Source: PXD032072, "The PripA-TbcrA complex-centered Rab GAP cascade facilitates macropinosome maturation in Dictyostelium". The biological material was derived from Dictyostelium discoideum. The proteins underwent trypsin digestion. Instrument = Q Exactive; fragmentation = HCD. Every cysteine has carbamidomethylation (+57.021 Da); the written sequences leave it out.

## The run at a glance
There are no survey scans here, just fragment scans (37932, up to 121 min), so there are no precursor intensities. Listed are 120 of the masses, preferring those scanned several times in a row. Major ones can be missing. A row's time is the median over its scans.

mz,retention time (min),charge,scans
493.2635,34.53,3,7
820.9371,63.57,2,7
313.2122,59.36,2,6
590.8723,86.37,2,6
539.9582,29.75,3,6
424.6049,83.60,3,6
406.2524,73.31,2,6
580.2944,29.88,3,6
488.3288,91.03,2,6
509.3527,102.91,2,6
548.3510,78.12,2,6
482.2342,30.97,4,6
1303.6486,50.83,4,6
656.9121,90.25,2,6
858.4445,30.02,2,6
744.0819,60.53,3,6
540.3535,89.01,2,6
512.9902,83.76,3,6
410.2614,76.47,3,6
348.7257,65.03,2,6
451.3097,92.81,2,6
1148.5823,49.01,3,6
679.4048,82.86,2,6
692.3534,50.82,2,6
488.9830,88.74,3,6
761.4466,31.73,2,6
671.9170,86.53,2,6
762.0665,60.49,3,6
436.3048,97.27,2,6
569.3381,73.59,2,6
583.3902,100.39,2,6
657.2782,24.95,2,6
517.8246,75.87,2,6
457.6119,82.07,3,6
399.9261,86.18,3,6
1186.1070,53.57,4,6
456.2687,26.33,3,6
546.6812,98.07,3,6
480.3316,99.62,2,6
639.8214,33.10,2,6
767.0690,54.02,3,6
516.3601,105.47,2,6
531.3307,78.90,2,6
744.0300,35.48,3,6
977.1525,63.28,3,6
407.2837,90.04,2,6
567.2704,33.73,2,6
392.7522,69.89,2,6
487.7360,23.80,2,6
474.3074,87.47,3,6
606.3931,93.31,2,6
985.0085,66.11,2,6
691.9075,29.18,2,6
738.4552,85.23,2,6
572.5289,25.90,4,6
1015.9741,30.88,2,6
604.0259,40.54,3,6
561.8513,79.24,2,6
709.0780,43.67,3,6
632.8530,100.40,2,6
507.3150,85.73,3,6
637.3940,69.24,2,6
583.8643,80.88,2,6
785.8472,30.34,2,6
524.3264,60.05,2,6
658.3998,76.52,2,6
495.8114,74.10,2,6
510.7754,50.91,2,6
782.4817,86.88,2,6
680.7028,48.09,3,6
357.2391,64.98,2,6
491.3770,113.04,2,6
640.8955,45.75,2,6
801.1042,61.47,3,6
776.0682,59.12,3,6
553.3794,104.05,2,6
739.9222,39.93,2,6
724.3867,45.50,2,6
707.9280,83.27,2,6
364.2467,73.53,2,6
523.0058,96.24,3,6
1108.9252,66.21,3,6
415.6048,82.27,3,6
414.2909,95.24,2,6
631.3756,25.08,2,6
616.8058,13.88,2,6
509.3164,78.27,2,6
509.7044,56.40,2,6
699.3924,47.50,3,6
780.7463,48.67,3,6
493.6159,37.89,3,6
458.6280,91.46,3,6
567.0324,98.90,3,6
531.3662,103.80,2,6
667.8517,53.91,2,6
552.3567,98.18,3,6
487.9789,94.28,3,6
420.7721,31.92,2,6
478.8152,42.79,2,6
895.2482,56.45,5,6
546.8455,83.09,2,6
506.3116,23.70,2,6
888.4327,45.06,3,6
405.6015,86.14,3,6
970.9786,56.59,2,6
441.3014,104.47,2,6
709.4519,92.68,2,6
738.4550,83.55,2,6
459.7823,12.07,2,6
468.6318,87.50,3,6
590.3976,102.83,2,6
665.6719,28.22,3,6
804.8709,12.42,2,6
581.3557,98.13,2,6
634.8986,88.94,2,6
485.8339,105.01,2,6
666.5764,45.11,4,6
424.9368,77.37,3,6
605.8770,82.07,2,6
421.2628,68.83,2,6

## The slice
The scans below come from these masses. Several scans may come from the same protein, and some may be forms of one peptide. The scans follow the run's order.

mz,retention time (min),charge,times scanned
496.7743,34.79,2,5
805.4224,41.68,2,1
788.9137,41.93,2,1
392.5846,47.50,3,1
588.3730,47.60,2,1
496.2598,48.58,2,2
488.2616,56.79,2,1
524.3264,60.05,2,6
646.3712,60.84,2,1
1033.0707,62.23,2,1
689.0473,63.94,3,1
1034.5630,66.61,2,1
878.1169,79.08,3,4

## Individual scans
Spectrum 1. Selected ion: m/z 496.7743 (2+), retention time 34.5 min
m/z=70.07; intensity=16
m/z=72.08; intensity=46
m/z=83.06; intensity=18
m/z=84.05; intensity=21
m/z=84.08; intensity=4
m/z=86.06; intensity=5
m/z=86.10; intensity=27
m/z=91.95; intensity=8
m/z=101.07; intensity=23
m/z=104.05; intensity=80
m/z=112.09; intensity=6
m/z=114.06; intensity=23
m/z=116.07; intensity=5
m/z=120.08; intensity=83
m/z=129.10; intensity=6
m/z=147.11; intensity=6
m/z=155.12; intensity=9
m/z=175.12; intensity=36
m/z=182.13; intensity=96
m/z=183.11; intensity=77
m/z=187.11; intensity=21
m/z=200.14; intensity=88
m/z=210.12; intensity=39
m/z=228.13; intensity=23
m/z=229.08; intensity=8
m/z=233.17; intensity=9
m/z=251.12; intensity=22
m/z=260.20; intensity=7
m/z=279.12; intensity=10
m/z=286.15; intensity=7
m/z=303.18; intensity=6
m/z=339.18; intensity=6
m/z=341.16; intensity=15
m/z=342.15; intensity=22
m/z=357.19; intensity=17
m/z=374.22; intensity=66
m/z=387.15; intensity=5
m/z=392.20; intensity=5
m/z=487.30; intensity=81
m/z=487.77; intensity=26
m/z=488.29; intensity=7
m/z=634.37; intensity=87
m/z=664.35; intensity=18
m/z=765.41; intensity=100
Peaks accounted for:
mz,ion
72.08,V immonium
84.05,Q-NH3 immonium
86.10,L/I immonium
101.07,a1+
104.05,M immonium
112.09,R-NH3 immonium
120.08,F immonium
175.12,y1+
200.14,a2+
210.12,b2-H2O+
228.13,b2+
251.12,internal MF-CO
279.12,internal MF
286.15,y2-NH3+
303.18,y2+
341.16,b3-H2O+
342.15,b3-NH3+
357.19,y3-NH3+
374.22,y3+
392.20,internal MFI
487.30,y4+
487.77,p-H2O++
634.37,y5+
765.41,y6+
Rank 1: QVMFIAQR (0.99)
Protein: Small ribosomal subunit protein eS7 (rps7, Q54I41)

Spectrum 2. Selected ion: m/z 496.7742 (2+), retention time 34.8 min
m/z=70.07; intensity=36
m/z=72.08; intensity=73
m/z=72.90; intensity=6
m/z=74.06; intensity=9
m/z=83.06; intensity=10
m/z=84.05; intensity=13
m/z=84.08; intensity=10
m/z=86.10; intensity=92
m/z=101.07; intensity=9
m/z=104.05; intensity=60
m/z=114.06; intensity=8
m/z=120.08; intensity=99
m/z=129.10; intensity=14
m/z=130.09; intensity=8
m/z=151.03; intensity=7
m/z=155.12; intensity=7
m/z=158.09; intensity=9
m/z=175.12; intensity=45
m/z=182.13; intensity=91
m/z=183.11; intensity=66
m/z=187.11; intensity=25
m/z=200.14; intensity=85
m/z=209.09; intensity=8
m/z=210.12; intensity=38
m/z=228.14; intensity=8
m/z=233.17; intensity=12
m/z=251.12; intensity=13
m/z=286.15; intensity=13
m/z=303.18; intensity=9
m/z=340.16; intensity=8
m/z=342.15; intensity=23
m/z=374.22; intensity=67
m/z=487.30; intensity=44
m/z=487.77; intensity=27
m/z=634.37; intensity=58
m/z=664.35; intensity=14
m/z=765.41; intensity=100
Same precursor as scan 1 and at about the same time. Recurring here: that scan's b2+, y1+, y2+, y3+, y4+, y5+ and y6+.
Peaks accounted for:
mz,ion
72.08,V immonium
84.05,Q-NH3 immonium
86.10,L/I immonium
101.07,a1+
104.05,M immonium
120.08,F immonium
158.09,y1-NH3+
175.12,y1+
200.14,a2+
210.12,b2-H2O+
228.14,b2+
286.15,y2-NH3+
303.18,y2+
342.15,b3-NH3+
374.22,y3+
487.30,y4+
487.77,p-H2O++
634.37,y5+
765.41,y6+
Rank 1: QVMFIAQR (0.99)
Protein: Small ribosomal subunit protein eS7 (rps7, Q54I41)

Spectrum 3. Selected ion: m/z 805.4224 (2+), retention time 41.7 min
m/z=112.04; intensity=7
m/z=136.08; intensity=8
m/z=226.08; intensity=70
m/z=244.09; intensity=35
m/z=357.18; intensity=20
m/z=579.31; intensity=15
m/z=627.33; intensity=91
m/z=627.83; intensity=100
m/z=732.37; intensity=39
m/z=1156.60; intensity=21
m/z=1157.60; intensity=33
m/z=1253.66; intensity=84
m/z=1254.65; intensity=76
Peaks accounted for:
mz,ion
226.08,b2-H2O+
244.09,b2+
357.18,b3+
627.33,y11++
627.83,y11++ isotope
732.37,y6+
1156.60,y10+
1253.66,y11+
Rank 1: (+42.01)-SNLPPIVDNEKEGR (0.85)
Protein: N-acetyltransferase domain-containing protein (DDB_G0293062, Q54CC0)

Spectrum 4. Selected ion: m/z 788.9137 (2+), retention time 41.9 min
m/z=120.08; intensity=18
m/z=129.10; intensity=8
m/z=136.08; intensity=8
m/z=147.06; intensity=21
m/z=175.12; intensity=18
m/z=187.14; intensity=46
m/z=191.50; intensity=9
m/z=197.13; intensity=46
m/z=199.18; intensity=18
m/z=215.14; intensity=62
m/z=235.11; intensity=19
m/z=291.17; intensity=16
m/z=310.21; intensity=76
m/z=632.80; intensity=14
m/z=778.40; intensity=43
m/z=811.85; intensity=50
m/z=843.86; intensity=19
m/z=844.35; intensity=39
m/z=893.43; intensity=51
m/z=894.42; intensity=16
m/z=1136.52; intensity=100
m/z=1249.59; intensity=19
Peaks accounted for:
mz,ion
129.10,y1-H2O+
187.14,a2+
197.13,b2-H2O+
215.14,b2+
291.17,y3+
310.21,b3-H2O+
778.40,y8+
893.43,y9+
1136.52,y11+
1249.59,y12+
Rank 1: ITLINEDGESTISGK (0.90)
Protein: Contact site B protein C (csbC, Q558X5)

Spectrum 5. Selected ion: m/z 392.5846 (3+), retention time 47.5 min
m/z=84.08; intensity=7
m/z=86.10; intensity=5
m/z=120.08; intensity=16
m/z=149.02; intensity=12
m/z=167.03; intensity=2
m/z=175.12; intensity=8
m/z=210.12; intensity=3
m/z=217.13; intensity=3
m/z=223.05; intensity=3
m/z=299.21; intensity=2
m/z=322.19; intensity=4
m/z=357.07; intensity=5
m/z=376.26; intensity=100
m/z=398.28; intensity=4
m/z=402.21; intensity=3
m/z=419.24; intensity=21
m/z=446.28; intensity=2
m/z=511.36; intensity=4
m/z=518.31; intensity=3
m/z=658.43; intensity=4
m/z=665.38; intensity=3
Peaks accounted for:
mz,ion
84.08,K-NH3 immonium
86.10,L/I immonium
120.08,F immonium
175.12,y1+
210.12,y3++
299.21,b3+
322.19,y2+
398.28,b4+
402.21,y3-NH3+
419.24,y3+
511.36,b5+
518.31,y4+
658.43,b6+
665.38,y5+
Rank 1: KAVVIFVPFR (0.99)
Protein: Small ribosomal subunit protein eS7 (rps7, Q54I41)

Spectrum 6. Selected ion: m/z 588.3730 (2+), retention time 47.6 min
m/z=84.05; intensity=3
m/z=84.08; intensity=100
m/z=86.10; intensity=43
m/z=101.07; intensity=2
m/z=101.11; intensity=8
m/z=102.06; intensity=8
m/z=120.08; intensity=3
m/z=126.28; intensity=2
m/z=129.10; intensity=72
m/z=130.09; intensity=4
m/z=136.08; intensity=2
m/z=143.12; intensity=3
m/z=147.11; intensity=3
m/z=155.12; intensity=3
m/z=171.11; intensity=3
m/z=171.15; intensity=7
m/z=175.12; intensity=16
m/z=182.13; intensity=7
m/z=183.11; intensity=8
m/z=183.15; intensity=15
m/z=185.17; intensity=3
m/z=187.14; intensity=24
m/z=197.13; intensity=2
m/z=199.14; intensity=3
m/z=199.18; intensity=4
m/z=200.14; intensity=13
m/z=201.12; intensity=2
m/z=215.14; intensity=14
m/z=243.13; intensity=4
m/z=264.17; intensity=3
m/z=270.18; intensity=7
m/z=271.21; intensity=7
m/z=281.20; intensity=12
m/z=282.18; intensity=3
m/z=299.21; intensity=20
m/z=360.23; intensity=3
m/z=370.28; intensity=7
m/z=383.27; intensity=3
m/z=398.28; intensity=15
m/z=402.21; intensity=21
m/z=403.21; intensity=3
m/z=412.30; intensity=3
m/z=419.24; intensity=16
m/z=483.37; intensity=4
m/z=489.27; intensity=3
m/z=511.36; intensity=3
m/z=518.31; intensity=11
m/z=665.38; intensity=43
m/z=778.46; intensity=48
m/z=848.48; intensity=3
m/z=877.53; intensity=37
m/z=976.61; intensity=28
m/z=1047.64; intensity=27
Same neutral mass as scan 5, at another charge and at about the same time. The peaks in common include scan 5's b3+, b4+, b5+, y1+, y3+, y4+ and y5+.
Peaks accounted for:
mz,ion
84.08,K-NH3 immonium
86.10,L/I immonium
101.11,a1+
120.08,F immonium
143.12,internal AV-CO
171.11,internal AV
171.15,internal VV-CO
175.12,y1+
182.13,b2-H2O+
183.11,b2-NH3+
197.13,internal VP
199.14,internal VV
200.14,b2+
270.18,internal AVV
271.21,a3+
281.20,b3-H2O+
282.18,b3-NH3+
299.21,b3+
370.28,a4+
383.27,internal AVVI
398.28,b4+
402.21,y3-NH3+
419.24,y3+
483.37,a5+
511.36,b5+
518.31,y4+
665.38,y5+
778.46,y6+
877.53,y7+
976.61,y8+
1047.64,y9+
Rank 1: KAVVIFVPFR (0.99)
Protein: Small ribosomal subunit protein eS7 (rps7, Q54I41)

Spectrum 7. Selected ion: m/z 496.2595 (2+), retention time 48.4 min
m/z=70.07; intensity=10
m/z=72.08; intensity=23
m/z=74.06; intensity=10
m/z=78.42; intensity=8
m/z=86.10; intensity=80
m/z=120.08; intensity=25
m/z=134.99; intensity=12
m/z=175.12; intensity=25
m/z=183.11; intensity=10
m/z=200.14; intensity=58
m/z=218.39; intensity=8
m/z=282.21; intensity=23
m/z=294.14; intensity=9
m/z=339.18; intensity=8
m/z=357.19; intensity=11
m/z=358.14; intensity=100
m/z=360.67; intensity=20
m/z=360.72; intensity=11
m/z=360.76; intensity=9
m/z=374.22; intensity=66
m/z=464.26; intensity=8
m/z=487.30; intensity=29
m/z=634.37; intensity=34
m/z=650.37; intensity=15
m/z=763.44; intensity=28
Against scan 2, the neutral mass is about 1.03 Da lighter. The peaks in common include scan 2's y1+, y3+, y4+ and y5+.
Peaks accounted for:
mz,ion
72.08,V immonium
86.10,L/I immonium
120.08,F immonium
175.12,y1+
183.11,a2+
294.14,b3-CH4SO+
357.19,y3-NH3+
358.14,b3+
374.22,y3+
464.26,p-CH4SO++
487.30,y4+
634.37,y5+
Rank 1: (-17.03)-QVM(+15.99)FIAQR (0.99)
Protein: Small ribosomal subunit protein eS7 (rps7, Q54I41)

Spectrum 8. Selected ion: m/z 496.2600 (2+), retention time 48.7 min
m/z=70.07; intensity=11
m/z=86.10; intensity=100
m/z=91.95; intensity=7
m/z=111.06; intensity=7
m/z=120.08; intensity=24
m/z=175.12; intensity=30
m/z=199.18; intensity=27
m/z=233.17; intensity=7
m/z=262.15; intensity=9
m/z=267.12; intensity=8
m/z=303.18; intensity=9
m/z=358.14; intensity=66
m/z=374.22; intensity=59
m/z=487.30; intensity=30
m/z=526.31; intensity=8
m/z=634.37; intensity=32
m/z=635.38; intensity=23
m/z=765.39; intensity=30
Same precursor as scan 7 and at about the same time. Shared peaks include scan 7's b3+, y1+, y3+, y4+ and y5+.
Peaks accounted for:
mz,ion
86.10,L/I immonium
120.08,F immonium
175.12,y1+
303.18,y2+
358.14,b3+
374.22,y3+
487.30,y4+
634.37,y5+
Rank 1: (-17.03)-QVM(+15.99)FIAQR (0.99)
Protein: Small ribosomal subunit protein eS7 (rps7, Q54I41)

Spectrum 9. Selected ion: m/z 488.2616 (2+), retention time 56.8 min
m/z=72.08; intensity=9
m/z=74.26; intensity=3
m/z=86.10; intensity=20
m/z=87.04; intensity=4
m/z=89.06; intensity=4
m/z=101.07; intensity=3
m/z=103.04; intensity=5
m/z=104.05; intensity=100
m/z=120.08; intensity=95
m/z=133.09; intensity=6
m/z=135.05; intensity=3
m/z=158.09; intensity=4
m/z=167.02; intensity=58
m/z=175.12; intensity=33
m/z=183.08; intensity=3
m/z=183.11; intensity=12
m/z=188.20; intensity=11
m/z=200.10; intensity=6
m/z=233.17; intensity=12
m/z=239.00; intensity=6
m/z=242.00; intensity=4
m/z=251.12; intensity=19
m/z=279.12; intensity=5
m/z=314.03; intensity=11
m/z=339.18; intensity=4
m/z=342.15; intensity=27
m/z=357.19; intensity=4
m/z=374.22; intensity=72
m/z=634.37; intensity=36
Against scan 7, the neutral mass is about 16.00 Da lighter. Recurring here: scan 7's y1+, y3+ and y5+. Moved by the same mass: scan 7's b3+ to 342.15.
Peaks accounted for:
mz,ion
72.08,V immonium
86.10,L/I immonium
101.07,Q immonium
104.05,M immonium
120.08,F immonium
158.09,y1-NH3+
175.12,y1+
183.11,a2+
200.10,internal AQ
251.12,internal MF-CO
279.12,internal MF
342.15,b3+
357.19,y3-NH3+
374.22,y3+
634.37,y5+
Rank 1: (-17.03)-QVMFIAQR (0.85)
Protein: Small ribosomal subunit protein eS7 (rps7, Q54I41)

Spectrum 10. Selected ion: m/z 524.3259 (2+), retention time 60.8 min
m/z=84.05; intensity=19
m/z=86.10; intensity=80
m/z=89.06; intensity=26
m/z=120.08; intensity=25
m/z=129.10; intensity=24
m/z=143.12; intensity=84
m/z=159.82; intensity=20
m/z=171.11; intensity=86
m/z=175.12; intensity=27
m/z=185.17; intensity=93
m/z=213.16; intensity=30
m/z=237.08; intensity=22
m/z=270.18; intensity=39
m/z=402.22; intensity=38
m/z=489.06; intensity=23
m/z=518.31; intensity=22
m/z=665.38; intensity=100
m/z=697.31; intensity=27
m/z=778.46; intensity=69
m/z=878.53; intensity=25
Relative to scan 6, this peptide measures about 128.09 Da lighter. Recurring here: scan 6's y1+, y4+, y5+ and y6+. Moved by the same mass: scan 6's b3+ to 171.11 (b2+ here), b4+ to 270.18 (b3+ here).
Peaks accounted for:
mz,ion
86.10,L/I immonium
120.08,F immonium
143.12,a2+
171.11,b2+
175.12,y1+
185.17,internal VI-CO
213.16,internal VI
270.18,b3+
402.22,y3-NH3+
518.31,y4+
665.38,y5+
778.46,y6+
Rank 1: AVVIFVPFR (0.99)
Protein: Small ribosomal subunit protein eS7 (rps7, Q54I41)

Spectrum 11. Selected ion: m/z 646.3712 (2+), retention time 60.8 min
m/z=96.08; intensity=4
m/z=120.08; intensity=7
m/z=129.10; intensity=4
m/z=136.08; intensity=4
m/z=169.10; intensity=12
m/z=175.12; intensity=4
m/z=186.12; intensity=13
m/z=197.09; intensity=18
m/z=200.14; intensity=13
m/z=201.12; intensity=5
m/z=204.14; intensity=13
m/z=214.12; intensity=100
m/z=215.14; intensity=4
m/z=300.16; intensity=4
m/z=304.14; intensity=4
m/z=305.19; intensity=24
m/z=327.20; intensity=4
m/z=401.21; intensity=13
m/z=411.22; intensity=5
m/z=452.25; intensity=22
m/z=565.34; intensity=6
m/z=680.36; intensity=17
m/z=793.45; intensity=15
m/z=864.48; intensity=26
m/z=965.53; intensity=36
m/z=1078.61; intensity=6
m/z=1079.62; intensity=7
Peaks accounted for:
mz,ion
120.08,F immonium
129.10,y1-H2O+
186.12,a2+
197.09,b2-NH3+
204.14,y2+
214.12,b2+
215.14,internal IT
300.16,internal AID
305.19,y3+
327.20,b3+
401.21,internal TAID
411.22,b4-NH3+
452.25,y4+
565.34,y5+
680.36,y6+
793.45,y7+
864.48,y8+
965.53,y9+
1078.61,y10+
Rank 1: VNITAIDIFTGK (0.99)
Protein: Eukaryotic translation initiation factor 5A (eif5a, P13651)

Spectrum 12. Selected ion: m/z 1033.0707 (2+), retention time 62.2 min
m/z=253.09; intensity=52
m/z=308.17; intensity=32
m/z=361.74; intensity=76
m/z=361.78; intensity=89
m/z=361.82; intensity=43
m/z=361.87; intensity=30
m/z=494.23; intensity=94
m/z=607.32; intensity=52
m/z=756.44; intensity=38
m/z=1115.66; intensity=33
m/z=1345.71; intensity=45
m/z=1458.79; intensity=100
Peaks accounted for:
mz,ion
253.09,internal HD
308.17,b3+
494.23,b5+
607.32,b6+
756.44,y7+
1115.66,y10+
1345.71,y12+
1458.79,y13+
Rank 1: AVHDAILDDLVFPNTIVGR (0.90)
Protein: Small ribosomal subunit protein eS7 (rps7, Q54I41)

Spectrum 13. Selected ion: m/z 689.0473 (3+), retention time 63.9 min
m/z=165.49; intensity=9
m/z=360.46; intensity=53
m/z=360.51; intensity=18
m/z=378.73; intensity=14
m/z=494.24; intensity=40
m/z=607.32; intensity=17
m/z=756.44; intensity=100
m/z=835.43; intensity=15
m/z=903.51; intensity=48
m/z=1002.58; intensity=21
The same neutral mass as scan 12, at another charge, but 2 min later. The peaks in common include that scan's b5+, b6+ and y7+.
Peaks accounted for:
mz,ion
378.73,y7++
494.24,b5+
607.32,b6+
756.44,y7+
835.43,b8+
903.51,y8+
1002.58,y9+
Rank 1: AVHDAILDDLVFPNTIVGR (0.90)
Protein: Small ribosomal subunit protein eS7 (rps7, Q54I41)

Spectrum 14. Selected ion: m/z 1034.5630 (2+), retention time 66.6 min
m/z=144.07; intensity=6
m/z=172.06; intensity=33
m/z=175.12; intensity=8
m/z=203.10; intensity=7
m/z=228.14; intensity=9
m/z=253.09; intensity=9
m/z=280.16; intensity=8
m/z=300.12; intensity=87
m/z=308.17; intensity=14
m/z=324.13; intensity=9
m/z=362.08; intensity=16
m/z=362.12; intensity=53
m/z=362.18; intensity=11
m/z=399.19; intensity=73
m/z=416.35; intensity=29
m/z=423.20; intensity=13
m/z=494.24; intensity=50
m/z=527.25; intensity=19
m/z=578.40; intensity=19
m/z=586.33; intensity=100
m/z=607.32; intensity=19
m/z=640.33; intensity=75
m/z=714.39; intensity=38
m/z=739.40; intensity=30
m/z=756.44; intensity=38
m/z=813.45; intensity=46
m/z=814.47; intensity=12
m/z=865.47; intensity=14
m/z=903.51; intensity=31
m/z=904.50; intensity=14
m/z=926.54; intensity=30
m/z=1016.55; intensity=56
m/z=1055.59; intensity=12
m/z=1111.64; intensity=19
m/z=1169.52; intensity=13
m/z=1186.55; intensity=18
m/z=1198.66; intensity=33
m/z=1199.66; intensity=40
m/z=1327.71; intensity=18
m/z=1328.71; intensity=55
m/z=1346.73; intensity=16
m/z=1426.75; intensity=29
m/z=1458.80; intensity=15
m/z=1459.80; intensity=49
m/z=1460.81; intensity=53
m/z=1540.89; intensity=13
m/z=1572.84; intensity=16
Peaks accounted for:
mz,ion
175.12,y1+
308.17,b3+
324.13,internal HDA
423.20,b4+
494.24,b5+
607.32,b6+
756.44,y7+
813.45,y15-NH3++
903.51,y8+
1327.71,y12-H2O+
1328.71,y12-H2O+ isotope
1458.80,y13+
1459.80,y13+ isotope
1460.81,y13+ 2nd isotope
Rank 1: AVHDAILDDLVFPNTIVGR with an M+3 precursor (0.85)
Protein: Small ribosomal subunit protein eS7 (rps7, Q54I41)

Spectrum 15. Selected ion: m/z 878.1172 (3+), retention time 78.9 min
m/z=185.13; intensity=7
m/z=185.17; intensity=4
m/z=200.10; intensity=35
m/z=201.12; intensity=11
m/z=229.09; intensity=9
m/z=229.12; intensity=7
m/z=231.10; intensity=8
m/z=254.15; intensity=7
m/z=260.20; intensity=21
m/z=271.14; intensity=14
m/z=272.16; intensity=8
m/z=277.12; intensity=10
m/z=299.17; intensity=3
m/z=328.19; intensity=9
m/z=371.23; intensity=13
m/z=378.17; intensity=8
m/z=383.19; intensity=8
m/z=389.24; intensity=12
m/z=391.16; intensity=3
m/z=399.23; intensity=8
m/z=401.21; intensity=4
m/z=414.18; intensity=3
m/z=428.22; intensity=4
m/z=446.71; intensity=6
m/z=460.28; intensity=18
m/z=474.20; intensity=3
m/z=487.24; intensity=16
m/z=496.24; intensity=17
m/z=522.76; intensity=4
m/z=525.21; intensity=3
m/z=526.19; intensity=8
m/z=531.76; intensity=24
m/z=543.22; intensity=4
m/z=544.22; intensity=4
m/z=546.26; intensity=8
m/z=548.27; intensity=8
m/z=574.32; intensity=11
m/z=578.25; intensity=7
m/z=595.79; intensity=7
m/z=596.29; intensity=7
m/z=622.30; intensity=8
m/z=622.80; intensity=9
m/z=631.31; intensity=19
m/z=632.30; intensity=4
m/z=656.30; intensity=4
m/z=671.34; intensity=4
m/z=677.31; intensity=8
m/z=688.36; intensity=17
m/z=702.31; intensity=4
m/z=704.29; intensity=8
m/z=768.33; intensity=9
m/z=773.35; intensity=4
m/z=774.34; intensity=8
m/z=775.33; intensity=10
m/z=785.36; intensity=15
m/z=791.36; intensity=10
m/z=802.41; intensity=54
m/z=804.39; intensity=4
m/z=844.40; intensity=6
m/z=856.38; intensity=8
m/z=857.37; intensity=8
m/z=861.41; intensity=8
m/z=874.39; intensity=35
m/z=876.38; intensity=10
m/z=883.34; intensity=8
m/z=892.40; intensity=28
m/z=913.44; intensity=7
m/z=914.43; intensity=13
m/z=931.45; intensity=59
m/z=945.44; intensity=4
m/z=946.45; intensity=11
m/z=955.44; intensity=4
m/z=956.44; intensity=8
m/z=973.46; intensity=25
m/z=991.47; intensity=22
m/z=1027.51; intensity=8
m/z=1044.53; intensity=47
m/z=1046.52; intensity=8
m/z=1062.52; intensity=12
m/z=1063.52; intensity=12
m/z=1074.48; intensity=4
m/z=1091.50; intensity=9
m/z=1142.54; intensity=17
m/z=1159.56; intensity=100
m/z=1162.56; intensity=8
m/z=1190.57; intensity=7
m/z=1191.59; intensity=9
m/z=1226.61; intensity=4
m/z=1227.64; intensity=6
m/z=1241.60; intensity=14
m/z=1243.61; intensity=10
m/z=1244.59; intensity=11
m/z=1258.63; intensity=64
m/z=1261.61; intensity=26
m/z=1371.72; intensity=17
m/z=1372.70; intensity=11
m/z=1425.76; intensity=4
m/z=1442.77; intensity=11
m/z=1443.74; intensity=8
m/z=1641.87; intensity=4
Peaks accounted for:
mz,ion
185.13,internal AL
200.10,internal AQ
201.12,internal TV
229.09,internal NN
229.12,internal DL
231.10,internal TE
254.15,b3-H2O+
260.20,y2+
271.14,internal AQA
272.16,b3+
277.12,internal EF
299.17,internal VAQ
328.19,internal LVD
371.23,y3-H2O+
378.17,internal TEF
383.19,b4-H2O+
389.24,y3+
391.16,internal FEN
399.23,internal ALVD
401.21,b4+
428.22,internal NAEL
460.28,y4+
522.76,y9++
548.27,b5+
574.32,y5+
671.34,y6-NH3+
677.31,b6+
688.36,y6+
773.35,b7-H2O+
774.34,b7-NH3+
791.36,b7+
802.41,y7+
874.39,b8-H2O+
892.40,b8+
913.44,y8-H2O+
914.43,y8-NH3+
931.45,y8+
973.46,b9-H2O+
991.47,b9+
1027.51,y9-NH3+
1044.53,y9+
1062.52,b10+
1063.52,b10+ isotope
1142.54,y10-NH3+
1159.56,y10+
1190.57,b11+
1241.60,y11-NH3+
1243.61,b12-H2O+
1244.59,b12-NH3+
1258.63,y11+
1261.61,b12+
1371.72,y12+
1442.77,y13+
1641.87,y15+
Rank 1: VATEFENTVAQALVDLENNNAELK (0.99)
Protein: Small ribosomal subunit protein eS7 (rps7, Q54I41)

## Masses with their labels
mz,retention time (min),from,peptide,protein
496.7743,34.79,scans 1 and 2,QVMFIAQR,rps7
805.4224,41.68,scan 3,(+42.01)-SNLPPIVDNEKEGR,N-acetyltransferase domain-containing protein (Q54CC0)
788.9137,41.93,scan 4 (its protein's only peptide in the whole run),ITLINEDGESTISGK,csbC (rests on one peptide)
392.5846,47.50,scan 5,KAVVIFVPFR,rps7
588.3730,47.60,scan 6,KAVVIFVPFR,rps7
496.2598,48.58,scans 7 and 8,(-17.03)-QVM(+15.99)FIAQR,rps7
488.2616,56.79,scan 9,(-17.03)-QVMFIAQR,rps7
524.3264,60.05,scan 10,AVVIFVPFR,rps7
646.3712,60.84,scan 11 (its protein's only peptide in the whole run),VNITAIDIFTGK,eif5a (rests on one peptide)
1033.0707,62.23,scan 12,AVHDAILDDLVFPNTIVGR,rps7
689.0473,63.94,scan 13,AVHDAILDDLVFPNTIVGR,rps7
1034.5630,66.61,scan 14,AVHDAILDDLVFPNTIVGR with an M+3 precursor,rps7
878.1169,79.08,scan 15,VATEFENTVAQALVDLENNNAELK,rps7

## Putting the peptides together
- Scans 1, 2, 5, 6, 7, 8, 9, 10, 12, 13, 14 and 15: 5 peptides of Small ribosomal subunit protein eS7 (rps7, Q54I41). These scans cover residues 13-36, 56-65, 89-96 and 121-139 of its 193 residues.